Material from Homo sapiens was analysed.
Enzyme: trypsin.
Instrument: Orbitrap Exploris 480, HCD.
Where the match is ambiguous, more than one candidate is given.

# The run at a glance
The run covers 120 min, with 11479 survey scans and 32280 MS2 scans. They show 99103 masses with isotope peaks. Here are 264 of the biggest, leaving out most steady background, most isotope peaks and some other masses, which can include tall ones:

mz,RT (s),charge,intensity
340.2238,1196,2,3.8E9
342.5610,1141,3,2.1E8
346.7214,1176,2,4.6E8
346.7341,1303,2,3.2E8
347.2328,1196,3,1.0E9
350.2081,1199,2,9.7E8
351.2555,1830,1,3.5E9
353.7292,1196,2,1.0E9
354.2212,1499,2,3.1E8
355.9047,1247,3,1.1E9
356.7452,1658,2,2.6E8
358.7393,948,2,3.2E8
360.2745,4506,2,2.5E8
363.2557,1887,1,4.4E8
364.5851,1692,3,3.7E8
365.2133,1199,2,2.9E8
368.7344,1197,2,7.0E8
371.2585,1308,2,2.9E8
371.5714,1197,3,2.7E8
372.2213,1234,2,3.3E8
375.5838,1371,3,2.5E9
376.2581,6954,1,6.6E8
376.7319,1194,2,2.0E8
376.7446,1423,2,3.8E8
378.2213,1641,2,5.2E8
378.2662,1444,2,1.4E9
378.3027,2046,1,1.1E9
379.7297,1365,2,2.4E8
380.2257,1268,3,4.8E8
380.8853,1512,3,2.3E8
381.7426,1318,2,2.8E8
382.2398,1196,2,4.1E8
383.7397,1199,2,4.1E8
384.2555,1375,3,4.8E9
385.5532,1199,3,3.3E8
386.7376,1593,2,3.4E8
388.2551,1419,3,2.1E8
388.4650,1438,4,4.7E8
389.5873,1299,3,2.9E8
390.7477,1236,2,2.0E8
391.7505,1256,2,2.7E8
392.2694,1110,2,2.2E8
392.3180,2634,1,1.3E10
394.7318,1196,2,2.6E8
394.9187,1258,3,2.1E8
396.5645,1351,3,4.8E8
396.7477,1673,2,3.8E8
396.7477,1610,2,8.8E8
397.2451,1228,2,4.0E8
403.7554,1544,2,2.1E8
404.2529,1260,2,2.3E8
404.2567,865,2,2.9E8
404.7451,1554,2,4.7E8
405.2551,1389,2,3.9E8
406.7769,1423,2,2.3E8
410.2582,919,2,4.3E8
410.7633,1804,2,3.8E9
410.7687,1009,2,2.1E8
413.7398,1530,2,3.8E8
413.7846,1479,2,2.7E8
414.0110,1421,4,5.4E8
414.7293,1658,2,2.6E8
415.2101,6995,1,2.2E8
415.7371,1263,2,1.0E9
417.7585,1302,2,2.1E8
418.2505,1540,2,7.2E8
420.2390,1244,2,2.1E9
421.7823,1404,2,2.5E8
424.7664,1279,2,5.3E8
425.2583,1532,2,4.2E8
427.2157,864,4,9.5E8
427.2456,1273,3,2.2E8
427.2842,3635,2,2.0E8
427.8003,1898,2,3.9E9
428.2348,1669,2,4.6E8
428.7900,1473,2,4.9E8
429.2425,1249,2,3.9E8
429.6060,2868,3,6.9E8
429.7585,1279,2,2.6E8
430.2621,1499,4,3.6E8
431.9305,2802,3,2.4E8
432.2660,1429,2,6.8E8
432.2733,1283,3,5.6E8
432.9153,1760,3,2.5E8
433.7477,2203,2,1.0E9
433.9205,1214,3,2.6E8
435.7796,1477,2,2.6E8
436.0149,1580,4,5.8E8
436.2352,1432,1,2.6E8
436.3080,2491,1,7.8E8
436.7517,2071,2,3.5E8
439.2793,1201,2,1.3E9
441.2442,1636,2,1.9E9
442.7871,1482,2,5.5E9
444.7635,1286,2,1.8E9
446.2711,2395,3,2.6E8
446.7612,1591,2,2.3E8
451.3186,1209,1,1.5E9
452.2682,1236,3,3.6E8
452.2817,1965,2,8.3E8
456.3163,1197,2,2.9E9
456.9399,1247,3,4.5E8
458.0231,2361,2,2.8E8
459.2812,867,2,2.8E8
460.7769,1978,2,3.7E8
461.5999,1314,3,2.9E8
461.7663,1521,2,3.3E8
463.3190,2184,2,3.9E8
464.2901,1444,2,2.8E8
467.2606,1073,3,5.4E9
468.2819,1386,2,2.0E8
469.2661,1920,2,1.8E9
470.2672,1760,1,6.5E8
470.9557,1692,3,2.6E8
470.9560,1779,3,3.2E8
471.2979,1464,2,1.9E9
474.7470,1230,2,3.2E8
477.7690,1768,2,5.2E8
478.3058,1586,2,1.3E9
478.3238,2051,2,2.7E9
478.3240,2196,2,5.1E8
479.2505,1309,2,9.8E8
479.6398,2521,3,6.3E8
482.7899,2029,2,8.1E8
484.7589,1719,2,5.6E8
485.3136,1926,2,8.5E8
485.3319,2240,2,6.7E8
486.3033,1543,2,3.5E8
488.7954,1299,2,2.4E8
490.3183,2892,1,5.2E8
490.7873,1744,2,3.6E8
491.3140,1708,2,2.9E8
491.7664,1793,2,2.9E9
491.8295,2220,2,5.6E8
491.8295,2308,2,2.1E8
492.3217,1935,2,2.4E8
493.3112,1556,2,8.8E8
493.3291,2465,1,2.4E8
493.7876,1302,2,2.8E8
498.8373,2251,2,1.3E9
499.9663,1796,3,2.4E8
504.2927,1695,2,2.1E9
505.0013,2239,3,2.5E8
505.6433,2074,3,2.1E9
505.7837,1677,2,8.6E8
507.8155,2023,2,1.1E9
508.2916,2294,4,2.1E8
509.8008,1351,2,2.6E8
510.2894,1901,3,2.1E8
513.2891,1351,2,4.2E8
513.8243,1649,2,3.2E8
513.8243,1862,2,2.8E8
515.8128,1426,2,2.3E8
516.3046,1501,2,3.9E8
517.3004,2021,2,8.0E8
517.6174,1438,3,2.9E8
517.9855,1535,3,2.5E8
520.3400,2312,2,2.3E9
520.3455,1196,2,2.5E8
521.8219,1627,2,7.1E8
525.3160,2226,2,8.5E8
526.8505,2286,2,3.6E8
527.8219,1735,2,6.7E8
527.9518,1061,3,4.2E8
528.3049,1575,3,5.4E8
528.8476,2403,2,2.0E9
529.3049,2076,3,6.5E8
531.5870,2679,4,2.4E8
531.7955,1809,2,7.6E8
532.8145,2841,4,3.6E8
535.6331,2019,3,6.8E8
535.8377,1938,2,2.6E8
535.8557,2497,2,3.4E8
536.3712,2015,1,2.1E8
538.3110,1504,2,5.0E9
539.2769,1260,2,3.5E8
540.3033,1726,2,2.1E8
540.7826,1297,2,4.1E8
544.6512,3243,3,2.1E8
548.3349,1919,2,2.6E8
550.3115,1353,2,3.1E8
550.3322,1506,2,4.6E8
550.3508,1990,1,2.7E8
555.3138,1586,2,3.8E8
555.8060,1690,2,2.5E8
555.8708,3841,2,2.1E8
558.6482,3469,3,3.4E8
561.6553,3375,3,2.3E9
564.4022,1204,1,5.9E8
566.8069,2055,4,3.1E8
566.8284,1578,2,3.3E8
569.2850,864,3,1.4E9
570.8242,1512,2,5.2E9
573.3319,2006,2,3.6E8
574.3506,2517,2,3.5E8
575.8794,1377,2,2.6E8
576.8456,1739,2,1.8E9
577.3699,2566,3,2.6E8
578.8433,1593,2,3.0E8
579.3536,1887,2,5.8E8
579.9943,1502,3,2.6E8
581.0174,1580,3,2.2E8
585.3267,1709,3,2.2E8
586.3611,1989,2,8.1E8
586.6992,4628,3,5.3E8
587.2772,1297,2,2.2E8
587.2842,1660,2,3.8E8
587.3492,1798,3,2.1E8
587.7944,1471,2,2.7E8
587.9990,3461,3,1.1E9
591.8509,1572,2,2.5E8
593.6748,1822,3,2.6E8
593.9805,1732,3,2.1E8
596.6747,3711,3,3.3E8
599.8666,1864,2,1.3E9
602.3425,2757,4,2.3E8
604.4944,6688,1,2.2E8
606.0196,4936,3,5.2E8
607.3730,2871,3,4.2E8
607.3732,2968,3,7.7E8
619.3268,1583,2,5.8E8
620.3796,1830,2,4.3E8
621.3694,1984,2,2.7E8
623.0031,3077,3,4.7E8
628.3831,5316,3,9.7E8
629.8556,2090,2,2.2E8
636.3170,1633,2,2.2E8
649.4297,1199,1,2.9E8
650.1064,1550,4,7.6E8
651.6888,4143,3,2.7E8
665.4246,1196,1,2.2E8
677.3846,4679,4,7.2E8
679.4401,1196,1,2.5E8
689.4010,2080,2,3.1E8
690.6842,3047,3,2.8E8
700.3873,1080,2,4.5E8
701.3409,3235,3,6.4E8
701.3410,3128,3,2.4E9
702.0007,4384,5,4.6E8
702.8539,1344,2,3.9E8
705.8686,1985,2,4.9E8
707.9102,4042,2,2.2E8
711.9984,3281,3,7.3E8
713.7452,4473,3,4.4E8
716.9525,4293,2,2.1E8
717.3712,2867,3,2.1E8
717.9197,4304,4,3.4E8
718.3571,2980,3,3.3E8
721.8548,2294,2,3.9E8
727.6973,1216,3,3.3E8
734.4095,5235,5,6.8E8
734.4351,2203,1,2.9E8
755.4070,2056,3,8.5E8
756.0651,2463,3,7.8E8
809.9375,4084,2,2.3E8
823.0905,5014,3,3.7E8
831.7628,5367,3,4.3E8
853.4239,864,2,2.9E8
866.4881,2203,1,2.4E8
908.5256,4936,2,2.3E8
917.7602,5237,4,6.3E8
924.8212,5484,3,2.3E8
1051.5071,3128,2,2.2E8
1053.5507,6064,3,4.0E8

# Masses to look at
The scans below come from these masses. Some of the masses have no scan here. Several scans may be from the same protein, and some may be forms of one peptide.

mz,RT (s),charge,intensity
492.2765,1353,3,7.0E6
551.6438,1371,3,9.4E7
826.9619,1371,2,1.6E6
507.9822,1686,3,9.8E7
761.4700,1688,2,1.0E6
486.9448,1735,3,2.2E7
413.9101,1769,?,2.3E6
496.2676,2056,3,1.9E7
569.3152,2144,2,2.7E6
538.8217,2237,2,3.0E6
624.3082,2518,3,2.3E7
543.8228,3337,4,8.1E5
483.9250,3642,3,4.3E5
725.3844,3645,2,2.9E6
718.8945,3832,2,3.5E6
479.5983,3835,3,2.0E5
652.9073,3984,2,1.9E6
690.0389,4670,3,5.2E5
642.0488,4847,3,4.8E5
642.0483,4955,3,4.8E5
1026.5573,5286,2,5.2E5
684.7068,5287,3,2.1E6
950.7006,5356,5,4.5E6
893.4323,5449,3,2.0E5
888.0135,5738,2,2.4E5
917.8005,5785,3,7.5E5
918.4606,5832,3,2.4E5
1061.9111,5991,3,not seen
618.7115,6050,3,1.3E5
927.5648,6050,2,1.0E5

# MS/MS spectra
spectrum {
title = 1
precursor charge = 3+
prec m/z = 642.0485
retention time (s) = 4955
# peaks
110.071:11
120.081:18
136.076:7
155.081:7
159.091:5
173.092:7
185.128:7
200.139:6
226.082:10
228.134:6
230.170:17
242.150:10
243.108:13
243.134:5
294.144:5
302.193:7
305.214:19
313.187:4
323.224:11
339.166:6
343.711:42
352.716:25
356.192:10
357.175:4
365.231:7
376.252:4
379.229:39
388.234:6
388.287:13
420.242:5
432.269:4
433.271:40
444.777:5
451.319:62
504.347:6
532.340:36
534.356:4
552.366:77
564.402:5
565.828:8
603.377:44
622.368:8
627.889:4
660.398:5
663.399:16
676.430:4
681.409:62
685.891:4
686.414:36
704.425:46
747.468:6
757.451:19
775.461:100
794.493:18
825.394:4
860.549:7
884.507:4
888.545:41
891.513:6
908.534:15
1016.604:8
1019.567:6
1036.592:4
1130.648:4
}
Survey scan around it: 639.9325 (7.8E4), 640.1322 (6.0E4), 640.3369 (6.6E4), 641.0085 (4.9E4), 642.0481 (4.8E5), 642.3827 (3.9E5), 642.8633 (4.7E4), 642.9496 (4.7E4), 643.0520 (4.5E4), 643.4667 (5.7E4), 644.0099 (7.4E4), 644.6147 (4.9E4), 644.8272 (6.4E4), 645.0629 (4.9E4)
Peak labels: 451.319 is y1 +K[+304.2071], 552.366 is y2 +T, 681.409 is y3 +Q[+0.9840], 794.493 is y4 +L, 908.534 is y5 +N, 1036.592 is y6 +Q, 433.271 is b1 +[+304.2071]-Q, 532.340 is b2 +V, 603.377 is b3 +A, 704.425 is b4 +T, 775.461 is b5 +A, 888.545 is b6 +L, 1016.604 is b7 +Q, 1130.648 is b8 +N, 534.356 is y2-H2O, 663.399 is y3-H2O, 891.513 is y5-NH3, 1019.567 is y6-NH3, 686.414 is b4-H2O, 757.451 is b5-H2O, 504.347 is a2, 676.430 is a4, 747.468 is a5, 860.549 is a6, 155.081 is AT-H2O internal, 173.092 is AT internal, 185.128 is AL internal, 200.139 is NL-CO internal, 228.134 is NL internal, 242.150 is LQ internal, 243.108 is QN internal, 243.134 is LQ[+0.9840] internal, 313.187 is ALQ internal, 356.192 is LQN internal, 357.175 is NLQ[+0.9840] internal, 305.214 is cleaved tag
Likeliest peptide: [+304.2071]-QVATALQNLQ[+0.9840]TK[+304.2071] [99%]
Source protein: Vinculin (VCL, P18206)

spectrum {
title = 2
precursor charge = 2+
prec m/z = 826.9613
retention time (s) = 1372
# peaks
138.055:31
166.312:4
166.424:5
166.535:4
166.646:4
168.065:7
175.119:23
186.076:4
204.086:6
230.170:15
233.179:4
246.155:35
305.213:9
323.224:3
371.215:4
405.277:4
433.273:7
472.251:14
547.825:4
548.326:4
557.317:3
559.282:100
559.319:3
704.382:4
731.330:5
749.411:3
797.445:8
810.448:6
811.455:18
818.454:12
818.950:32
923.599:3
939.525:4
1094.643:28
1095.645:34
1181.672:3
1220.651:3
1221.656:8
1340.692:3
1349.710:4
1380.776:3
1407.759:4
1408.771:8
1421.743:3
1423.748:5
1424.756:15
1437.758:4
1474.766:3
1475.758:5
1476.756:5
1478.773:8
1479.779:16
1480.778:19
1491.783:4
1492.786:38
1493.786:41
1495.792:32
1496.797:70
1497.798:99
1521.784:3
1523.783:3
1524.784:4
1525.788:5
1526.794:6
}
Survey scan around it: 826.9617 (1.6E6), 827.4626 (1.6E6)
Peak labels: 175.119 is y1 +R, 246.155 is y2 +A, 472.251 is y4 +PE, 559.282 is y5 +S, 731.330 is y7 +GD, 1220.651 is y9 +GK[+304.2071], 433.273 is b1 +[+304.2071]-Q, 1094.643 is b5, 547.825 is b5^2+, 1181.672 is b6 +S, 1407.759 is b8 +PE, 704.382 is b8^2+, 405.277 is a1, 818.454 is p-NH3^2+, 305.213 is cleaved tag, 548.326 is b5^2+ 13C, 1095.645 is b5 13C
Likeliest peptide: [+304.2071]-QGK[+304.2071]GDSPEAR [99%]
Source protein: Vinculin (VCL, P18206)

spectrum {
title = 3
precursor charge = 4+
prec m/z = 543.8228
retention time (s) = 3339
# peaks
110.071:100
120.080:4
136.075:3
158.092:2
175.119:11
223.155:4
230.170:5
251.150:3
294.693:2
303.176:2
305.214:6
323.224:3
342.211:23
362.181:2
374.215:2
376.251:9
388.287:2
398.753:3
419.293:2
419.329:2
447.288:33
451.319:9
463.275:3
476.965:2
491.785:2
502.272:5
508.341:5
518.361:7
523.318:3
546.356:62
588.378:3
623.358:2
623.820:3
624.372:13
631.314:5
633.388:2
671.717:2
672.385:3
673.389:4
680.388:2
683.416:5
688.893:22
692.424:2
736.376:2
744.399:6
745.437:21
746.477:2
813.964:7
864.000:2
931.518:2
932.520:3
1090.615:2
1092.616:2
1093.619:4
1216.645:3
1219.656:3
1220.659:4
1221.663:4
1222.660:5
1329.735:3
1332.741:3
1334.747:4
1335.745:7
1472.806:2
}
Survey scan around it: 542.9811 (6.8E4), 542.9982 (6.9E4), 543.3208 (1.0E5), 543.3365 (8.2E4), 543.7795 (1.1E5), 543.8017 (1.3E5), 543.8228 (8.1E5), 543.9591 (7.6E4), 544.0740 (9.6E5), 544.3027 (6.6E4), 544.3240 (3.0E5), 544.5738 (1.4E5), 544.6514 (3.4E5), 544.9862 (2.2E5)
Peak labels: nothing assigned
Likeliest peptide: no reliable match

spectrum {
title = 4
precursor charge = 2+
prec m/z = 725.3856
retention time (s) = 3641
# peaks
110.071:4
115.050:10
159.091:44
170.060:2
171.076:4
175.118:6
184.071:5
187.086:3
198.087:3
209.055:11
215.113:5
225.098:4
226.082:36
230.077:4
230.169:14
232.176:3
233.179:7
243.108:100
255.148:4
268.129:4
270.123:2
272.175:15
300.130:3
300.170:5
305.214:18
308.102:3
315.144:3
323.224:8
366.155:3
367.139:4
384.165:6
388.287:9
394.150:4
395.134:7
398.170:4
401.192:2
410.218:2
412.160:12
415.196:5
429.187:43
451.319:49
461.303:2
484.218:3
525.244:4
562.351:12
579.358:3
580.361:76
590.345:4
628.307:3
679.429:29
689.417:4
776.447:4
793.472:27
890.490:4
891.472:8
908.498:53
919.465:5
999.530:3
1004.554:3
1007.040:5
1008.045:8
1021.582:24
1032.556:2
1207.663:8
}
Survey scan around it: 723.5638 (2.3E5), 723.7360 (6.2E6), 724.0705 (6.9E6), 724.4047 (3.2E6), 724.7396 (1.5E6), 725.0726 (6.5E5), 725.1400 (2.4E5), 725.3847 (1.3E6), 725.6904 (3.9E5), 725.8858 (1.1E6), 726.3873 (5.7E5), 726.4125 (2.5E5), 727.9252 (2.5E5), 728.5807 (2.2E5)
Peak labels: 451.319 is y1 +K[+304.2071], 580.361 is y2 +E, 679.429 is y3 +V, 793.472 is y4 +N, 908.498 is y5 +D, 1021.582 is y6 +I, 1207.663 is y7 +W, 243.108 is b2 +NQ, 429.187 is b3 +W, 562.351 is y2-H2O, 776.447 is y4-NH3, 890.490 is y5-H2O, 891.472 is y5-NH3, 1004.554 is y6-NH3, 225.098 is b2-H2O, 226.082 is b2-NH3, 412.160 is b3-NH3, 525.244 is b4-NH3, 215.113 is a2, 401.192 is a3, 230.077 is DN internal, 272.175 is WI-CO internal, 300.170 is WI internal, 315.144 is QW internal, 415.196 is WID internal, 159.091 is W immonium, 305.214 is cleaved tag
Likeliest peptide: NQWIDNVEK[+304.2071] [99%]
Source protein: Vinculin (VCL, P18206)

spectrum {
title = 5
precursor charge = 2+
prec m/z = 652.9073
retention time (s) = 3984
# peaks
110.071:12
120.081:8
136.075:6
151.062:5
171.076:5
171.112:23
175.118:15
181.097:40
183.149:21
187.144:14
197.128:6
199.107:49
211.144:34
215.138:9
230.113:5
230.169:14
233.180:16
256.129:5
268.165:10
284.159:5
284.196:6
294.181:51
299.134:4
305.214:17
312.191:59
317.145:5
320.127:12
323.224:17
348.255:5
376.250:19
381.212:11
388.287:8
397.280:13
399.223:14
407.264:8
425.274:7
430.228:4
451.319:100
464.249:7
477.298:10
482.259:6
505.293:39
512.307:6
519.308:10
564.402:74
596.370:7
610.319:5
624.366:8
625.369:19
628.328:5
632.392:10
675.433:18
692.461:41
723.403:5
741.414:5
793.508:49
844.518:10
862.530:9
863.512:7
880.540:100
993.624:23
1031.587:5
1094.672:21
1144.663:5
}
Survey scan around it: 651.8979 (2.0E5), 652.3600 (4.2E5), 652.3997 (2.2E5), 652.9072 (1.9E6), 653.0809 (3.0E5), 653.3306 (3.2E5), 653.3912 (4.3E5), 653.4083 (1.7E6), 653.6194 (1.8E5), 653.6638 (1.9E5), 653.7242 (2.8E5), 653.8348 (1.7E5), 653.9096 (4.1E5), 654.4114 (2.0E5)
Peak labels: 451.319 is y1 +K[+304.2071], 564.402 is y2 +L, 692.461 is y3 +Q, 793.508 is y4 +T, 880.540 is y5 +S, 993.624 is y6 +I, 1094.672 is y7 +T, 596.370 is y8^2+ +P, 211.144 is b2 +IP, 312.191 is b3 +T, 425.274 is b4 +I, 512.307 is b5 +S, 741.414 is b7 +TQ, 675.433 is y3-NH3, 862.530 is y5-H2O, 863.512 is y5-NH3, 294.181 is b3-H2O, 407.264 is b4-H2O, 723.403 is b7-H2O, 183.149 is a2, 284.196 is a3, 397.280 is a4, 171.112 is PT-CO internal, 181.097 is PT-H2O internal, 187.144 is TI-CO internal, 197.128 is TI-H2O internal, 199.107 is PT internal, 215.138 is TI internal, 230.113 is TQ internal, 299.134 is STQ-H2O internal, 317.145 is STQ internal, 399.223 is PTIS internal, 430.228 is ISTQ internal, 628.328 is PTISTQ internal, 305.214 is cleaved tag
Likeliest peptide: IPTISTQLK[+304.2071] [99%]
Source protein: Vinculin (VCL, P18206)

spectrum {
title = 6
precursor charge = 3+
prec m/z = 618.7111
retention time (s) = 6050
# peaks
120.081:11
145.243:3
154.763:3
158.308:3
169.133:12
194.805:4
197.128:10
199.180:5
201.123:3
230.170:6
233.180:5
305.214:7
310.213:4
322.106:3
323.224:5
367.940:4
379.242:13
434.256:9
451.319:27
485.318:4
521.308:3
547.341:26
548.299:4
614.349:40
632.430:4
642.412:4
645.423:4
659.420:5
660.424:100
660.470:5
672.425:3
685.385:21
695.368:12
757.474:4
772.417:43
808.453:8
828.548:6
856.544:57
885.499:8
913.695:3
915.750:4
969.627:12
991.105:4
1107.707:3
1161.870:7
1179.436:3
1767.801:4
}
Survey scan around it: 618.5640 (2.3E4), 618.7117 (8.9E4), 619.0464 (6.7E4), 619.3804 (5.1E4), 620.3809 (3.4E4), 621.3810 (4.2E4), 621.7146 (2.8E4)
Peak labels: 451.319 is y1 +K[+304.2071], 614.349 is y2 +M[+31.9898], 685.385 is y3 +A, 772.417 is y4 +S, 885.499 is y5 +I, 434.256 is b1 +[+304.2071]-E, 547.341 is b2 +L, 660.424 is b3 +L, 757.474 is b4 +P, 856.544 is b5 +V, 969.627 is b6 +L, 642.412 is b3-H2O, 632.430 is a3, 828.548 is a5, 169.133 is PV-CO internal, 197.128 is PV internal, 201.123 is IS internal, 310.213 is LPV internal, 322.106 is SAM[+31.9898] internal, 305.214 is cleaved tag
Likeliest peptide: [+304.2071]-ELLPVLISAM[+31.9898]K[+304.2071] [90%]
Source protein: Vinculin (VCL, P18206)

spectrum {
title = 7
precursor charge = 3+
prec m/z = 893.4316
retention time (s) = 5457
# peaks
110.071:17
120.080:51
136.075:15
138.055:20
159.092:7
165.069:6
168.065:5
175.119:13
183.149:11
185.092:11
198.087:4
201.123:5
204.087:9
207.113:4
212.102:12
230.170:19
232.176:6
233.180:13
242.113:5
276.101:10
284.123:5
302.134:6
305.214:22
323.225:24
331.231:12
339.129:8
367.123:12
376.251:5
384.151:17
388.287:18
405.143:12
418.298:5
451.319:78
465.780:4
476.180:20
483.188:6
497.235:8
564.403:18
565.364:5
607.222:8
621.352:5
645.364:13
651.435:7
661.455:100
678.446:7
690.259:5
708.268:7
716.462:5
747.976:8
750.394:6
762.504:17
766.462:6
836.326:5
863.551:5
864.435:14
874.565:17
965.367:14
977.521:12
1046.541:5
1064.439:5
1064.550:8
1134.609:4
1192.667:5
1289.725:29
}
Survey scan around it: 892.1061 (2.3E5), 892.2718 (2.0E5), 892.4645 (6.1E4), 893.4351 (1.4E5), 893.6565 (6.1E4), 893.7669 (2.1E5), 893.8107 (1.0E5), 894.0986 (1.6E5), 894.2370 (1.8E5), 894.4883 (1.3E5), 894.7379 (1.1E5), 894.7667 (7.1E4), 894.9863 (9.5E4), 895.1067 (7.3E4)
Peak labels: 451.319 is y1 +K[+304.2071], 564.403 is y2 +I, 661.455 is y3 +P, 331.231 is y3^2+, 762.504 is y4 +T, 863.551 is y5 +T, 276.101 is b2 +M[+15.9949]Q, 405.143 is b3 +E, 476.180 is b4 +A, 607.222 is b5 +M, 708.268 is b6 +T, 836.326 is b7 +Q, 965.367 is b8 +E, 1064.439 is b9 +V, 212.102 is b2-CH4SO, 690.259 is b6-H2O, 284.123 is VSD-H2O internal, 302.134 is VSD internal, 120.080 is F immonium, 305.214 is cleaved tag
Likeliest peptide: M[+15.9949]QEAMTQEVSDVFSDTTTPIK[+304.2071] [99%]
Source protein: Vinculin (VCL, P18206)

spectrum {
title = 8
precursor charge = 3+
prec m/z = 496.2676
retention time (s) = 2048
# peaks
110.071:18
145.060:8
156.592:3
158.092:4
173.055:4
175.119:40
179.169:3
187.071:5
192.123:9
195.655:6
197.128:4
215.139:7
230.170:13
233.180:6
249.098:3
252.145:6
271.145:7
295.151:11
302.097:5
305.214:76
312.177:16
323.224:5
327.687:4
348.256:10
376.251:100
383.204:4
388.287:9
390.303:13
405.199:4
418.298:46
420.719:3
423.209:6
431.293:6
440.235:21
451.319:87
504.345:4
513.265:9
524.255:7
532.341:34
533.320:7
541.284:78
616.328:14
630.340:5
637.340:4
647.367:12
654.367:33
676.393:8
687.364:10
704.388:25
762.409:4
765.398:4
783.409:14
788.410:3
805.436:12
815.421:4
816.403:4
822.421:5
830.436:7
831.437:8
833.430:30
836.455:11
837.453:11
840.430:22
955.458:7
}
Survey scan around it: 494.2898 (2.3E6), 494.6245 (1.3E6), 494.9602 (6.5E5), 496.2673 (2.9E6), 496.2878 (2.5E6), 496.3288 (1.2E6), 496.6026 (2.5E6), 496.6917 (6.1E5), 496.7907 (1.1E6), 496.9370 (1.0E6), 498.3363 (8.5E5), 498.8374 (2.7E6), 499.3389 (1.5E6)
Peak labels: 175.119 is y1 +R, 312.177 is y2 +H, 156.592 is y2^2+, 440.235 is y3 +Q, 541.284 is y4 +T, 271.145 is y4^2+, 654.367 is y5 +I, 327.687 is y5^2+, 783.409 is y6 +E, 840.430 is y7 +G, 420.719 is y7^2+, 955.458 is y8 +N[+0.9840], 418.298 is b1 +[+304.2071]-L, 532.341 is b2 +N, 647.367 is b3 +N[+0.9840], 704.388 is b4 +G, 833.430 is b5 +E, 158.092 is y1-NH3, 295.151 is y2-NH3, 423.209 is y3-NH3, 524.255 is y4-NH3, 637.340 is y5-NH3, 765.398 is y6-H2O, 383.204 is y6-H2O^2+, 822.421 is y7-H2O, 630.340 is b3-NH3, 687.364 is b4-NH3, 815.421 is b5-H2O, 816.403 is b5-NH3, 390.303 is a1, 504.345 is a2, 676.393 is a4, 805.436 is a5, 145.060 is N[+0.9840]G-CO internal, 173.055 is N[+0.9840]G internal, 187.071 is GE internal, 197.128 is IT-H2O internal, 215.139 is IT internal, 302.097 is N[+0.9840]GE internal, 110.071 is H immonium, 305.214 is cleaved tag
Likeliest peptide: [+304.2071]-LNN[+0.9840]GEITQHR [99%]
Source protein: C4b-binding protein alpha chain (C4BPA, P04003)

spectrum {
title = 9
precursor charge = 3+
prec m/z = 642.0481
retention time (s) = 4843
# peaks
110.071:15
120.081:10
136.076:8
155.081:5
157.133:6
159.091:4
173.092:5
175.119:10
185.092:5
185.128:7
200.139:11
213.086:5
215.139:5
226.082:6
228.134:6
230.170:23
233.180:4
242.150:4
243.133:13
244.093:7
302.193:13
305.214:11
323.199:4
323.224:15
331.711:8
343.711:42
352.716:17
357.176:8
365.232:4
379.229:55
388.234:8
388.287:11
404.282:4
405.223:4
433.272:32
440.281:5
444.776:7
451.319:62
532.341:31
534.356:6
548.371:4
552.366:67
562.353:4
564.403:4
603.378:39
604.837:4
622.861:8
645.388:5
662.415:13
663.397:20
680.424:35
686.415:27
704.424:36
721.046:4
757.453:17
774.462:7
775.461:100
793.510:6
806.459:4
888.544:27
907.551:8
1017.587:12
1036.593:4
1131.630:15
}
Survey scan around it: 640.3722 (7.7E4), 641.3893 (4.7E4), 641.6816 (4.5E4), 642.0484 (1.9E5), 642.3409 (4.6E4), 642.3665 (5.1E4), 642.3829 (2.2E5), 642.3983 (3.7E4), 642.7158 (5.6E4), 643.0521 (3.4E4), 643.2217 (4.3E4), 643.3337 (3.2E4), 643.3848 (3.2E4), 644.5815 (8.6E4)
Same precursor as scan 1, but 2 min earlier. A modification may sit on another residue here, which would move the fragments between the two sites. Recurring here: that scan's b2, b3, b4, b5, b6, y1, y2 and y6.
Peak labels: 451.319 is y1 +K[+304.2071], 552.366 is y2 +T, 680.424 is y3 +Q, 793.510 is y4 +L, 907.551 is y5 +N, 1036.593 is y6 +Q[+0.9840], 433.272 is b1 +[+304.2071]-Q, 532.341 is b2 +V, 603.378 is b3 +A, 704.424 is b4 +T, 775.461 is b5 +A, 888.544 is b6 +L, 1017.587 is b7 +Q[+0.9840], 1131.630 is b8 +N, 534.356 is y2-H2O, 662.415 is y3-H2O, 663.397 is y3-NH3, 331.711 is y3-H2O^2+, 686.415 is b4-H2O, 757.453 is b5-H2O, 155.081 is AT-H2O internal, 157.133 is AL-CO internal, 173.092 is AT internal, 185.128 is AL internal, 200.139 is NL-CO internal, 215.139 is LQ[+0.9840]-CO internal, 228.134 is NL internal, 242.150 is LQ internal, 243.133 is LQ[+0.9840] internal, 244.093 is Q[+0.9840]N internal, 357.176 is LQ[+0.9840]N internal, 305.214 is cleaved tag
Likeliest peptide: [+304.2071]-QVATALQ[+0.9840]NLQTK[+304.2071] [99%]
Source protein: Vinculin (VCL, P18206)

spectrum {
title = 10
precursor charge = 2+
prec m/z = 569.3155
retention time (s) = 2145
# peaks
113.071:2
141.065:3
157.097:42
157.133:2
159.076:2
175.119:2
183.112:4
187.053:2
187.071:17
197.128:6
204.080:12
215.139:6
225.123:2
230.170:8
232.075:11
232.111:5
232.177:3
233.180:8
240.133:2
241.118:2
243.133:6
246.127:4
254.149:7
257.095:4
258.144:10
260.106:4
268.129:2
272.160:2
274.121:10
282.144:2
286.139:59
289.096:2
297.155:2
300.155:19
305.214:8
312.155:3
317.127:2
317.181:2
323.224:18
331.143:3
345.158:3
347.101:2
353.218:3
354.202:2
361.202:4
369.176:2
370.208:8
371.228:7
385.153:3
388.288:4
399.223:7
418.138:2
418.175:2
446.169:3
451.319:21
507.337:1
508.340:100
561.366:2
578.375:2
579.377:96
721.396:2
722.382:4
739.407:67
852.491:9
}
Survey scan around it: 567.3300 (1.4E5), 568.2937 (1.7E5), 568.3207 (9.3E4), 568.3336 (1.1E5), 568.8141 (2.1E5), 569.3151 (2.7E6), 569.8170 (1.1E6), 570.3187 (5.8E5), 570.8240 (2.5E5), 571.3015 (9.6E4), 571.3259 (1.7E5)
Peak labels: 451.319 is y1 +K[+304.2071], 508.340 is y2 +G, 579.377 is y3 +A, 739.407 is y4 +C[+57.0215], 370.208 is y4^2+, 852.491 is y5 +L, 157.097 is b2 +VG, 286.139 is b3 +E, 399.223 is b4 +L, 561.366 is y3-H2O, 721.396 is y4-H2O, 722.382 is y4-NH3, 268.129 is b3-H2O, 258.144 is a3, 371.228 is a4, 159.076 is GE-CO internal, 187.071 is GE internal, 204.080 is C[+57.0215]A-CO internal, 215.139 is EL-CO internal, 225.123 is EL-H2O internal, 232.075 is C[+57.0215]A internal, 243.133 is EL internal, 246.127 is LC[+57.0215]-CO internal, 274.121 is LC[+57.0215] internal, 282.144 is GEL-H2O internal, 289.096 is C[+57.0215]AG internal, 300.155 is GEL internal, 345.158 is LC[+57.0215]A internal, 305.214 is cleaved tag
Likeliest peptide: VGELC[+57.0215]AGK[+304.2071] [99%]
Source protein: Vinculin (VCL, P18206)

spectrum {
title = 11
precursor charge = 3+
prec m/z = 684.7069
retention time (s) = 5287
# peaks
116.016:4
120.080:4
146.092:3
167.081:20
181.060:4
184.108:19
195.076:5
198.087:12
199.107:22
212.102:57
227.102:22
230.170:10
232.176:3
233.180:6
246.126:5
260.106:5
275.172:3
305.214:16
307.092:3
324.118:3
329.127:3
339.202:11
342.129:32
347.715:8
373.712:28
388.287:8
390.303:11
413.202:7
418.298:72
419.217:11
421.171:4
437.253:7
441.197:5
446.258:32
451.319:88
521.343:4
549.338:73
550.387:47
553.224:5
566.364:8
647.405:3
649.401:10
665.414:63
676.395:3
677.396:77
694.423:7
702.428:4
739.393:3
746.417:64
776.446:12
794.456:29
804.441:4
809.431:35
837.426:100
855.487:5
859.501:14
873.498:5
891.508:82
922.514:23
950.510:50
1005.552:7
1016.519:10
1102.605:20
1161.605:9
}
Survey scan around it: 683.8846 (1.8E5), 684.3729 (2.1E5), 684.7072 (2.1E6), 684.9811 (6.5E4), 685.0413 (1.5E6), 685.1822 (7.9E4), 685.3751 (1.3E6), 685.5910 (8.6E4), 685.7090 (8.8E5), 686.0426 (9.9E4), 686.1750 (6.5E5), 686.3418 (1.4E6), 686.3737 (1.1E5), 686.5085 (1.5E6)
Peak labels: 451.319 is y1 +K[+304.2071], 550.387 is y2 +V, 665.414 is y3 +D, 794.456 is y4 +E, 891.508 is y5 +P, 446.258 is y5^2+, 1005.552 is y6 +N, 1102.605 is y7 +P, 418.298 is b1 +[+304.2071]-L, 549.338 is b2 +M, 677.396 is b3 +Q, 837.426 is b4 +C[+57.0215], 950.510 is b5 +L, 1161.605 is b7 +PN, 647.405 is y3-H2O, 776.446 is y4-H2O, 873.498 is y5-H2O, 437.253 is y5-H2O^2+, 390.303 is a1, 521.343 is a2, 649.401 is a3, 809.431 is a4, 922.514 is a5, 184.108 is PN-CO internal, 199.107 is PE-CO internal, 212.102 is PN internal, 227.102 is PE internal, 260.106 is MQ internal, 324.118 is PED-H2O internal, 342.129 is PED internal, 441.197 is PEDV internal, 553.224 is PNPED internal, 305.214 is cleaved tag
Likeliest peptide: [+304.2071]-LMQC[+57.0215]LPNPEDVK[+304.2071] [99%]
Source protein: C4b-binding protein alpha chain (C4BPA, P04003)

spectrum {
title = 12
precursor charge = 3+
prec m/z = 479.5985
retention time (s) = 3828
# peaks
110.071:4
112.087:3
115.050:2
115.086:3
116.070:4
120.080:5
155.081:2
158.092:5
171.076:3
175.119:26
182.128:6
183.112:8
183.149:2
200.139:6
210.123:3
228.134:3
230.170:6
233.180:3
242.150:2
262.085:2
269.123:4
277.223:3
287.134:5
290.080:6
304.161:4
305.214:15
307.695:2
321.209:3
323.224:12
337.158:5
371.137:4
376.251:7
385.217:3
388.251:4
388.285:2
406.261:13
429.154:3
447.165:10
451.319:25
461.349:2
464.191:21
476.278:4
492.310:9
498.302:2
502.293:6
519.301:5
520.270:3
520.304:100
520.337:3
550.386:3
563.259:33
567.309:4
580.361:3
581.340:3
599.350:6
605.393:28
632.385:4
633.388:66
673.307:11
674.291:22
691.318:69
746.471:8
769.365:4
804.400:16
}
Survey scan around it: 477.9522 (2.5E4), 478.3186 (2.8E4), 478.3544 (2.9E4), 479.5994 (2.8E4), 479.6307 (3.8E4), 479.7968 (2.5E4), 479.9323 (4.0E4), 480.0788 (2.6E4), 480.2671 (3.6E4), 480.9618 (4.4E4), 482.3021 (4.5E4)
Peak labels: 175.119 is y1 +R, 304.161 is y2 +E, 464.191 is y3 +C[+57.0215], 563.259 is y4 +V, 691.318 is y5 +Q, 804.400 is y6 +L, 406.261 is b1 +[+304.2071]-T, 520.304 is b2 +N, 633.388 is b3 +L, 746.471 is b4 +L, 158.092 is y1-NH3, 287.134 is y2-NH3, 447.165 is y3-NH3, 673.307 is y5-H2O, 674.291 is y5-NH3, 337.158 is y5-H2O^2+, 502.293 is b2-H2O, 492.310 is a2, 605.393 is a3, 200.139 is NL-CO internal, 228.134 is NL internal, 242.150 is LQ internal, 262.085 is C[+57.0215]E-CO internal, 290.080 is C[+57.0215]E internal, 112.087 is R-NH3 immonium, 305.214 is cleaved tag
Likeliest peptide: [+304.2071]-TNLLQVC[+57.0215]ER [99%]
Source protein: Vinculin (VCL, P18206)

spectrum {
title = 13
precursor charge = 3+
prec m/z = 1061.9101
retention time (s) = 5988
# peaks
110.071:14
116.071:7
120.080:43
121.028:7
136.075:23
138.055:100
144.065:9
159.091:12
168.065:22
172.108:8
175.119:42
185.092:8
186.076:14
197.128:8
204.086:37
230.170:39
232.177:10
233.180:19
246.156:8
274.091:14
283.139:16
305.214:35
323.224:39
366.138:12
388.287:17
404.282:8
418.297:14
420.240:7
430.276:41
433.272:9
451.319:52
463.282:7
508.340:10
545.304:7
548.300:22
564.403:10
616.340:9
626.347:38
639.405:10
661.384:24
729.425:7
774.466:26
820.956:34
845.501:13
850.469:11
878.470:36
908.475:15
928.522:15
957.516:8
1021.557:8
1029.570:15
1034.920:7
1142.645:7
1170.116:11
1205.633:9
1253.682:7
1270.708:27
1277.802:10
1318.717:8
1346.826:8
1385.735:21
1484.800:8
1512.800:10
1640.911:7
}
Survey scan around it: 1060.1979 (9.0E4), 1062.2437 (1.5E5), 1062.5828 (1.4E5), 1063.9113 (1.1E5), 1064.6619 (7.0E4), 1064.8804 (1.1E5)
Peak labels: 175.119 is y1 +R, 246.156 is y2 +A, 430.276 is y4 +LA, 545.304 is y5 +D, 616.340 is y6 +A, 729.425 is y7 +L, 928.522 is y9 +AQ, 1029.570 is y10 +T, 1142.645 is y11 +L, 1270.708 is y12 +Q, 1385.735 is y13 +D, 1484.800 is y14 +V, 1640.911 is y15 +R, 820.956 is y15^2+, 878.470 is y16^2+ +D, 1170.116 is y18^2+ +K[+304.2071]C[+47.9847], 1205.633 is y19^2+ +A, 1318.717 is y21^2+ +LL, 433.272 is b1 +[+304.2071]-Q, 548.300 is b2 +D, 661.384 is b3 +L, 774.466 is b4 +L, 845.501 is b5 +A, 1277.802 is b6 +K[+304.2071], 639.405 is b6^2+, 850.469 is b9^2+ +C[+47.9847]DR, 957.516 is b11^2+ +VD, 420.240 is y8-H2O^2+, 1253.682 is y12-NH3, 305.214 is cleaved tag
Likeliest peptide: [+304.2071]-QDLLAK[+304.2071]C[+47.9847]DRVDQLTAQLADLAAR [90%]
Source protein: Vinculin (VCL, P18206)

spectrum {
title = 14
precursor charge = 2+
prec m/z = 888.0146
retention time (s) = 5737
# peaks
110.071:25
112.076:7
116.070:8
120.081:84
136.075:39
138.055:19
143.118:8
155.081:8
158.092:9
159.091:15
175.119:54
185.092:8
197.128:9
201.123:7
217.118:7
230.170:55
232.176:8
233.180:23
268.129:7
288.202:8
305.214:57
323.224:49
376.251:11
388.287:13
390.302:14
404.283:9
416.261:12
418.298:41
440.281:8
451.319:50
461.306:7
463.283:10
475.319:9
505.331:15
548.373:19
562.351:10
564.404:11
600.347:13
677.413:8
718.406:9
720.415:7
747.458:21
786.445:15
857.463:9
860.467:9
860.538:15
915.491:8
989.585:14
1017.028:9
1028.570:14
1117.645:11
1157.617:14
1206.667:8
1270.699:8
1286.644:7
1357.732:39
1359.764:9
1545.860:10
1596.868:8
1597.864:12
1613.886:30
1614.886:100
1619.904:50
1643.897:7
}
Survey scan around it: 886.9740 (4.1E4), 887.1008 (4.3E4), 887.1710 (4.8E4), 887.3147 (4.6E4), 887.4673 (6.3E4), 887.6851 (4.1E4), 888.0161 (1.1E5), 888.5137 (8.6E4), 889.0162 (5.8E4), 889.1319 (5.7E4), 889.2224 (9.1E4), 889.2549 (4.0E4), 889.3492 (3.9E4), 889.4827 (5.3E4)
Peak labels: 175.119 is y1 +R, 416.261 is y3 +LQ, 786.445 is y6 +QLE, 915.491 is y7 +E, 1028.570 is y8 +I, 1157.617 is y9 +E, 1270.699 is y10 +L, 1357.732 is y11 +S, 418.298 is b1 +[+304.2071]-L, 505.331 is b2 +S, 747.458 is b4 +LE, 860.538 is b5 +I, 989.585 is b6 +E, 1117.645 is b7 +Q, 1359.764 is b9 +LE, 158.092 is y1-NH3, 390.302 is a1, 305.214 is cleaved tag
Likeliest peptide: [+304.2071]-LSLEIEQLELQR [99%]
Source protein: C4b-binding protein alpha chain (C4BPA, P04003)

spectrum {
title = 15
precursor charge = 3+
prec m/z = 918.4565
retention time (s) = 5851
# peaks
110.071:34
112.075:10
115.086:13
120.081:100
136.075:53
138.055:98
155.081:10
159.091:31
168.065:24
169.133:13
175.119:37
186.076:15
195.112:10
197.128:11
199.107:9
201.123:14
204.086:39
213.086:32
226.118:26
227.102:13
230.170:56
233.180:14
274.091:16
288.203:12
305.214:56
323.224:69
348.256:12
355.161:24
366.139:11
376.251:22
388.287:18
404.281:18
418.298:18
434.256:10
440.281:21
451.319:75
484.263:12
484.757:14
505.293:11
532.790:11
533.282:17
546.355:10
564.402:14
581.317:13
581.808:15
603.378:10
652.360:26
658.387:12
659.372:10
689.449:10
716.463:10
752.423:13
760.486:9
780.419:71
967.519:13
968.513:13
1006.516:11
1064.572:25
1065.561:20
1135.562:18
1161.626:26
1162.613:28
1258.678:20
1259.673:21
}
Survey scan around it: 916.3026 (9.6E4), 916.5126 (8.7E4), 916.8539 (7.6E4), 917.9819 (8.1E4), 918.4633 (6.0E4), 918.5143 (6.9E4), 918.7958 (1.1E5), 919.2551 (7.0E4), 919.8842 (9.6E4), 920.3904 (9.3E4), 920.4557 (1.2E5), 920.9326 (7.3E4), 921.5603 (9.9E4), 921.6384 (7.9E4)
Peak labels: 175.119 is y1 +R, 288.203 is y2 +L, 659.372 is y5 +LEQ[+0.9840], 968.513 is y8 +PPD, 484.757 is y8^2+, 1065.561 is y9 +P, 533.282 is y9^2+, 1162.613 is y10 +P, 581.808 is y10^2+, 1259.673 is y11 +P, 434.256 is b1 +[+304.2071]-E, 505.293 is b2 +A, 652.360 is b3 +F, 780.419 is b4 +Q, 1006.516 is b6 +PQ[+0.9840], 1135.562 is b7 +E, 752.423 is a4, 355.161 is QPQ[+0.9840] internal, 120.081 is F immonium, 305.214 is cleaved tag
Likeliest peptide: [+304.2071]-EAFQPQ[+0.9840]EPDFPPPPPDLEQ[+0.9840]LR [65%] or [+304.2071]-EAFQPQ[+0.9840]EPDFPPPPPDLEQLR at M+1 [35%]
Source protein: Vinculin (VCL, P18206)

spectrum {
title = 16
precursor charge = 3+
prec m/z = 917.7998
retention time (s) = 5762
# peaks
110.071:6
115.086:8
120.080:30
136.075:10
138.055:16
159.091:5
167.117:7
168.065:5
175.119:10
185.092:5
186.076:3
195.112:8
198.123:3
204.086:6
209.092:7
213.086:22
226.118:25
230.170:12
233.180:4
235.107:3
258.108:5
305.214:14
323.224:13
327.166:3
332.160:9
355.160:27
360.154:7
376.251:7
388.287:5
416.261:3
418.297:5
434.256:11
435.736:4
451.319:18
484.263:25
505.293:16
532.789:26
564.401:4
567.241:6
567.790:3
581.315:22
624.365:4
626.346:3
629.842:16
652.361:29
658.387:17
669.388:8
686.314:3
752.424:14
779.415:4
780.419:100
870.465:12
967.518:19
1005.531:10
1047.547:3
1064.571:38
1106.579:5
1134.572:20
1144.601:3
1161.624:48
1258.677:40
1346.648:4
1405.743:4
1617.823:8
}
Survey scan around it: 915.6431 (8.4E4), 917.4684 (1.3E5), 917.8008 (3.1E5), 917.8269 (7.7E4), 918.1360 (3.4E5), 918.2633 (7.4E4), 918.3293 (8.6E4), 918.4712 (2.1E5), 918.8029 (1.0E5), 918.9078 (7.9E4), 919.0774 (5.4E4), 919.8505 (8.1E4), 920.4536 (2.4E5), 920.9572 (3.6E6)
Peak labels: 175.119 is y1 +R, 416.261 is y3 +QL, 658.387 is y5 +LE, 870.465 is y7 +PD, 435.736 is y7^2+, 967.518 is y8 +P, 484.263 is y8^2+, 1064.571 is y9 +P, 532.789 is y9^2+, 1161.624 is y10 +P, 581.315 is y10^2+, 1258.677 is y11 +P, 629.842 is y11^2+, 1405.743 is y12 +F, 1617.823 is y14 +PD, 434.256 is b1 +[+304.2071]-E, 505.293 is b2 +A, 652.361 is b3 +F, 780.419 is b4 +Q, 1005.531 is b6 +PQ, 1134.572 is b7 +E, 1346.648 is b9 +PD, 1047.547 is y9-NH3, 1144.601 is y10-NH3, 624.365 is a3, 752.424 is a4, 1106.579 is a7, 167.117 is PP-CO internal, 185.092 is PD-CO internal, 195.112 is PP internal, 198.123 is QP-CO internal, 213.086 is PD internal, 226.118 is QP internal, 258.108 is QE internal, 355.160 is PQE internal, 360.154 is PDF internal, 567.241 is PQEPD internal, 120.080 is F immonium, 305.214 is cleaved tag
Likeliest peptide: [+304.2071]-EAFQPQEPDFPPPPPDLEQLR [99%]
Source protein: Vinculin (VCL, P18206)

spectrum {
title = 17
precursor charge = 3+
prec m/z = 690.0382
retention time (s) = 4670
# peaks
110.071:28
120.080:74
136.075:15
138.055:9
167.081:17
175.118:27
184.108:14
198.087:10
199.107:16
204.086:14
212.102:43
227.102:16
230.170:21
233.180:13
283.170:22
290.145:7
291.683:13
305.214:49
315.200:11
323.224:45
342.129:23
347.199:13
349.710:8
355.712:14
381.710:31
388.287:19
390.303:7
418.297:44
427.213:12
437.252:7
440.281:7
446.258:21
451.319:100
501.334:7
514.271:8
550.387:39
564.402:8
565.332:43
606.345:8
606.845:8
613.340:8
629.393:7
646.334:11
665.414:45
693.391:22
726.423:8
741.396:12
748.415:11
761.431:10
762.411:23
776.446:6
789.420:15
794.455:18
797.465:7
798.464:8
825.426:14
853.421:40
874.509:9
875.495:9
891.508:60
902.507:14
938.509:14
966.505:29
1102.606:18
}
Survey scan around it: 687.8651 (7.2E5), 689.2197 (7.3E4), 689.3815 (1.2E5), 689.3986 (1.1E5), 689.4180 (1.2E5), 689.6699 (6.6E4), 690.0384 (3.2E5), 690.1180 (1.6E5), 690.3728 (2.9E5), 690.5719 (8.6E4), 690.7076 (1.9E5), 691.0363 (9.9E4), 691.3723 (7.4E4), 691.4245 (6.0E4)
Against scan 11, this peptide measures about 15.99 Da heavier. Shared peaks include scan 11's b1, y1, y2, y3, y4, y5, y5^2+ and y7. Shifted by that mass: scan 11's b2 to 565.332, b3 to 693.391, b4 to 853.421, b5 to 966.505.
Peak labels: 451.319 is y1 +K[+304.2071], 550.387 is y2 +V, 665.414 is y3 +D, 794.455 is y4 +E, 891.508 is y5 +P, 446.258 is y5^2+, 1102.606 is y7 +PN, 418.297 is b1 +[+304.2071]-L, 565.332 is b2 +M[+15.9949], 693.391 is b3 +Q, 853.421 is b4 +C[+57.0215], 966.505 is b5 +L, 776.446 is y4-H2O, 437.252 is y5-H2O^2+, 501.334 is b2-CH4SO, 629.393 is b3-CH4SO, 789.420 is b4-CH4SO, 902.507 is b5-CH4SO, 390.303 is a1, 825.426 is a4, 938.509 is a5, 342.129 is PED internal, 305.214 is cleaved tag
Likeliest peptide: [+304.2071]-LM[+15.9949]QC[+57.0215]LPNPEDVK[+304.2071] [99%]
Source protein: C4b-binding protein alpha chain (C4BPA, P04003)

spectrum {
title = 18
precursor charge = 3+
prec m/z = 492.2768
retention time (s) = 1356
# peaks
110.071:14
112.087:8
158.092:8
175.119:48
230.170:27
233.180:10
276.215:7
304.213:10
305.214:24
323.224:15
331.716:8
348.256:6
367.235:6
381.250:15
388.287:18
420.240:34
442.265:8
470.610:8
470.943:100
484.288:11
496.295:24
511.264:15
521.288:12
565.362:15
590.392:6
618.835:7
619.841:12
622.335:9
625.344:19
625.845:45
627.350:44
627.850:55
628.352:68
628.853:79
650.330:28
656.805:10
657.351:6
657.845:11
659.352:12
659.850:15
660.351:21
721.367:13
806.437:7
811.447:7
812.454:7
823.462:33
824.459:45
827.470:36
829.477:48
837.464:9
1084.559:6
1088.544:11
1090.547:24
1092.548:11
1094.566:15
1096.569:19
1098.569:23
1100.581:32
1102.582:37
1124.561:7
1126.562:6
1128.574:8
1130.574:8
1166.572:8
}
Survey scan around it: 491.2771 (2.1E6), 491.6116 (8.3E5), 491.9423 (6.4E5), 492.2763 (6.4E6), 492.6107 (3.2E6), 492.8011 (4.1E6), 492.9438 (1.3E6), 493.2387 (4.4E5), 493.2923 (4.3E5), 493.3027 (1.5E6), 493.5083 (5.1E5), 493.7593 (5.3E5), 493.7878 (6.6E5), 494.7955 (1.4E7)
Peak labels: 175.119 is y1 +R, 304.213 is y2^2+ +K[+304.2071], 420.240 is b1 +[+304.2071]-D, 521.288 is b2 +T, 650.330 is b3 +E, 721.367 is b4 +A, 158.092 is y1-NH3, 590.392 is y2-NH3, 622.335 is a3, 470.943 is p-CH4SO^3+, 112.087 is R-NH3 immonium, 305.214 is cleaved tag
Likeliest peptide: [+304.2071]-DTEAM[+15.9949]K[+304.2071]R [90%]
Source protein: Vinculin (VCL, P18206)

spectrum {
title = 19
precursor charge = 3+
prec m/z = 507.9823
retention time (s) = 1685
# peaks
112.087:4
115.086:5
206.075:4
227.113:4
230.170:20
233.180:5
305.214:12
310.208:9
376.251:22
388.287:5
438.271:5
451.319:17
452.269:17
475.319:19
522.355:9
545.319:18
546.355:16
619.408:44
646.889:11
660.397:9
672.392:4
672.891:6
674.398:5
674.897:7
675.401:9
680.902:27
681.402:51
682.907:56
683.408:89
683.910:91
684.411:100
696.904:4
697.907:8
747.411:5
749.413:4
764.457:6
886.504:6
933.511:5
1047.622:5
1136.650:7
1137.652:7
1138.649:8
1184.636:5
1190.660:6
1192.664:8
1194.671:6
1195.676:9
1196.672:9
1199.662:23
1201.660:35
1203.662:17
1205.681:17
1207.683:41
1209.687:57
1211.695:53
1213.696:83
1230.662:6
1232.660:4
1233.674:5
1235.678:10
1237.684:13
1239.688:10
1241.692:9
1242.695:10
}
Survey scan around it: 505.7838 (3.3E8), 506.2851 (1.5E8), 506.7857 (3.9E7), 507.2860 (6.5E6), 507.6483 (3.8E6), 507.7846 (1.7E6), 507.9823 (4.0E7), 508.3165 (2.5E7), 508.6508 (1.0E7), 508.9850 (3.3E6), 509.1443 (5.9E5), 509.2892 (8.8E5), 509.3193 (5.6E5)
Peak labels: 451.319 is y1 +K[+304.2071], 522.355 is y2 +A, 619.408 is y3 +P, 310.208 is y3^2+, 1047.622 is y7, 376.251 is b1 +[+304.2071]-A, 475.319 is b2 +V, 546.355 is b3 +A, 660.397 is b4 +N, 452.269 is b6^2+ +SR, 886.504 is b6-NH3, 112.087 is R-NH3 immonium, 305.214 is cleaved tag
Likeliest peptide: [+304.2071]-AVANSRPAK[+304.2071] [90%]
Source protein: Vinculin (VCL, P18206)

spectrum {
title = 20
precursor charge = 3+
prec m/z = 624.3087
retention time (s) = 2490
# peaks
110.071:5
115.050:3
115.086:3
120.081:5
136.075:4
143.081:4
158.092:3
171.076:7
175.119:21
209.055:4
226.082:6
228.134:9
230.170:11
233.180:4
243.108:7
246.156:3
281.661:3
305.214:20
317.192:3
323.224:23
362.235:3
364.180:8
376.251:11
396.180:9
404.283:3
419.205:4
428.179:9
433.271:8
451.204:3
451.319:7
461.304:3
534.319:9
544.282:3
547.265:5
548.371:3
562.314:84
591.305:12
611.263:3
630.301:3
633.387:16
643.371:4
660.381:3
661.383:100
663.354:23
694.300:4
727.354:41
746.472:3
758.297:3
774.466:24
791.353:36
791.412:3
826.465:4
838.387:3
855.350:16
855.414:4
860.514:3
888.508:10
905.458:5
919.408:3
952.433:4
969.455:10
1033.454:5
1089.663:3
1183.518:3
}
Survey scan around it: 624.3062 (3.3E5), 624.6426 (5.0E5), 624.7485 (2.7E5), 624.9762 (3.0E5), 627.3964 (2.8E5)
Peak labels: 175.119 is y1 +R, 246.156 is y2 +A, 317.192 is y3 +A, 611.263 is y5 +MM[+31.9898], 758.297 is y6 +M[+15.9949], 855.350 is y7 +P, 428.179 is y7^2+, 376.251 is b1 +[+304.2071]-A, 433.271 is b2 +G, 562.314 is b3 +E, 661.383 is b4 +V, 774.466 is b5 +I, 888.508 is b6 +N, 158.092 is y1-NH3, 694.300 is y6-CH4SO, 791.353 is y7-CH4SO, 396.180 is y7-CH4SO^2+, 919.408 is y8-CH4SO, 1033.454 is y9-CH4SO, 643.371 is b4-H2O, 534.319 is a3, 633.387 is a4, 746.472 is a5, 860.514 is a6, 115.086 is AA-CO internal, 143.081 is AA internal, 228.134 is IN internal, 243.108 is NQ internal, 305.214 is cleaved tag
Likeliest peptide: [+304.2071]-AGEVINQPM[+15.9949]MM[+31.9898]AAR [55%] or [+304.2071]-AGEVINQPM[+15.9949]M[+31.9898]MAAR [35%] or other [10%]
Source protein: Vinculin (VCL, P18206)

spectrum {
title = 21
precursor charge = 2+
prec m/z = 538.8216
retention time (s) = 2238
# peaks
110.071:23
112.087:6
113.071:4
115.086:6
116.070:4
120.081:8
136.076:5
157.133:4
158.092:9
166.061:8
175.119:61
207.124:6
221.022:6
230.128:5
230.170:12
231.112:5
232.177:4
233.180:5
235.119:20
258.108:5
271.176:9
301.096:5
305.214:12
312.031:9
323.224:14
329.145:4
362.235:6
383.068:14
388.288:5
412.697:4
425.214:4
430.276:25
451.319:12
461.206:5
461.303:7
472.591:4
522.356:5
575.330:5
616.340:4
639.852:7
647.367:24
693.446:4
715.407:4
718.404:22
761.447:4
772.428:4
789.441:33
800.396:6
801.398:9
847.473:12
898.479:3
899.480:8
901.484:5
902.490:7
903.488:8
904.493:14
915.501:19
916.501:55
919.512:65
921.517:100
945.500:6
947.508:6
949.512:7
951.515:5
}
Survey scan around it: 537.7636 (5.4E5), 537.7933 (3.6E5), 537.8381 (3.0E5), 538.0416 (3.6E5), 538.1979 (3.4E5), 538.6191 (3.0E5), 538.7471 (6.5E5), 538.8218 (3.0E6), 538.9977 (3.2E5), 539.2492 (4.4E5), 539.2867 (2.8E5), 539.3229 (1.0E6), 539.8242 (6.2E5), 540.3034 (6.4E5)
Peak labels: 175.119 is y1 +R, 430.276 is y4 +AAI, 616.340 is y6 +GQ[+0.9840], 715.407 is y7 +V, 362.235 is b1 +[+304.2071]-G, 461.303 is b2 +V, 647.367 is b4 +GQ[+0.9840], 718.404 is b5 +A, 789.441 is b6 +A, 158.092 is y1-NH3, 271.176 is y2-NH3, 761.447 is a6, 258.108 is GQ[+0.9840]A internal, 329.145 is GQ[+0.9840]AA internal, 112.087 is R-NH3 immonium, 305.214 is cleaved tag
Likeliest peptide: [+304.2071]-GVGQ[+0.9840]AAIR [98%]
Source protein: Vinculin (VCL, P18206)

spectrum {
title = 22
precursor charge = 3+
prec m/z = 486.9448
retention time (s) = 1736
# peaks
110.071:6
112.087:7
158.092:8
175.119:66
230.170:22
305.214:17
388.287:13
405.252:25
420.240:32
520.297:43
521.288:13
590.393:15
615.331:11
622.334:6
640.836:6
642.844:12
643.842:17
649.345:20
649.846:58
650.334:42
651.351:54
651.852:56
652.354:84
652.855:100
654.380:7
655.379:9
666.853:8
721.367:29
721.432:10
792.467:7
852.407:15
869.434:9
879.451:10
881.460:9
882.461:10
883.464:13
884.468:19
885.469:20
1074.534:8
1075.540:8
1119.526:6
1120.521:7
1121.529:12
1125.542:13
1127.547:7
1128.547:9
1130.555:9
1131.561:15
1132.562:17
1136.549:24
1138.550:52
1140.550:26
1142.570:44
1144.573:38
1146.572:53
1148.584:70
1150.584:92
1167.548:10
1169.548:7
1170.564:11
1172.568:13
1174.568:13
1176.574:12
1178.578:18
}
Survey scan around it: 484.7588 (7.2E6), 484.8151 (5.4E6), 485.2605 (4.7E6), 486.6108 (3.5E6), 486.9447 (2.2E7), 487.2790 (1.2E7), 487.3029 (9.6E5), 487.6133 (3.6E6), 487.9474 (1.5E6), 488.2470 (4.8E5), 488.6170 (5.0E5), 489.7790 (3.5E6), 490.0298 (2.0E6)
Relative to scan 18, the neutral mass is about 16.00 Da lighter. Recurring here: scan 18's b1, b2, b3, b4 and y1.
Peak labels: 175.119 is y1 +R, 405.252 is y4^2+ +AMK[+304.2071], 520.297 is y6^2+ +TE, 420.240 is b1 +[+304.2071]-D, 521.288 is b2 +T, 650.334 is b3 +E, 721.367 is b4 +A, 852.407 is b5 +M, 158.092 is y1-NH3, 590.393 is y2-NH3, 721.432 is y3-NH3, 792.467 is y4-NH3, 622.334 is a3, 112.087 is R-NH3 immonium, 305.214 is cleaved tag
Likeliest peptide: [+304.2071]-DTEAMK[+304.2071]R [99%]
Source protein: Vinculin (VCL, P18206)

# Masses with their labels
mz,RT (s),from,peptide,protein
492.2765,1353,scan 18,[+304.2071]-DTEAM[+15.9949]K[+304.2071]R,VCL
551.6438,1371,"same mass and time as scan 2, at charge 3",[+304.2071]-QGK[+304.2071]GDSPEAR,VCL
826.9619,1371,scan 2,[+304.2071]-QGK[+304.2071]GDSPEAR,VCL
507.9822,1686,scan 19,[+304.2071]-AVANSRPAK[+304.2071],VCL
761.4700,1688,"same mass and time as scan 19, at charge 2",[+304.2071]-AVANSRPAK[+304.2071],VCL
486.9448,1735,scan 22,[+304.2071]-DTEAMK[+304.2071]R,VCL
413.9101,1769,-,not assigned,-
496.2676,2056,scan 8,[+304.2071]-LNN[+0.9840]GEITQHR,C4BPA
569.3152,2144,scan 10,VGELC[+57.0215]AGK[+304.2071],VCL
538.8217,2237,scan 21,[+304.2071]-GVGQ[+0.9840]AAIR,VCL
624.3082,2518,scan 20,[+304.2071]-AGEVINQPM[+15.9949]MM[+31.9898]AAR (site uncertain),VCL
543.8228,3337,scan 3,not assigned,-
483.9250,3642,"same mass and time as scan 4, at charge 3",NQWIDNVEK[+304.2071],VCL
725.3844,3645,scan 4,NQWIDNVEK[+304.2071],VCL
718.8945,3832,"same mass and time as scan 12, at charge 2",[+304.2071]-TNLLQVC[+57.0215]ER,VCL
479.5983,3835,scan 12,[+304.2071]-TNLLQVC[+57.0215]ER,VCL
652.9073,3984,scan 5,IPTISTQLK[+304.2071],VCL
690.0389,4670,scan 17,[+304.2071]-LM[+15.9949]QC[+57.0215]LPNPEDVK[+304.2071],C4BPA
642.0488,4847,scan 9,[+304.2071]-QVATALQ[+0.9840]NLQTK[+304.2071],VCL
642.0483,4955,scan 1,[+304.2071]-QVATALQNLQ[+0.9840]TK[+304.2071],VCL
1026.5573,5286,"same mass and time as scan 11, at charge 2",[+304.2071]-LMQC[+57.0215]LPNPEDVK[+304.2071],C4BPA
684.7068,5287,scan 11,[+304.2071]-LMQC[+57.0215]LPNPEDVK[+304.2071],C4BPA
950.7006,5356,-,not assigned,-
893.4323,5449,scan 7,M[+15.9949]QEAMTQEVSDVFSDTTTPIK[+304.2071],VCL
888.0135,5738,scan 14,[+304.2071]-LSLEIEQLELQR,C4BPA
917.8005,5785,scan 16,[+304.2071]-EAFQPQEPDFPPPPPDLEQLR,VCL
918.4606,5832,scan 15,[+304.2071]-EAFQPQ[+0.9840]EPDFPPPPPDLEQ[+0.9840]LR (uncertain),VCL
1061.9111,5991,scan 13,[+304.2071]-QDLLAK[+304.2071]C[+47.9847]DRVDQLTAQLADLAAR,VCL
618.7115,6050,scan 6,[+304.2071]-ELLPVLISAM[+31.9898]K[+304.2071],VCL
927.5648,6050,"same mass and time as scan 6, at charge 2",[+304.2071]-ELLPVLISAM[+31.9898]K[+304.2071],VCL

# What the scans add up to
- Scans 1, 2, 4, 5, 6, 7, 9, 10, 12, 13, 15, 16, 18, 19, 20, 21 and 22: 14 peptides of Vinculin (VCL, P18206). These scans cover residues 200-210, 262-268, 309-316, 451-460, 465-476, 480-488, 513-520, 539-561, 587-607, 700-708, 833-853, 890-903 and 1047-1064 of its 1134 residues.
- Scans 8, 11, 14 and 17: 3 peptides of C4b-binding protein alpha chain (C4BPA, P04003). These scans cover residues 370-379, 555-566 and 574-585 of its 597 residues.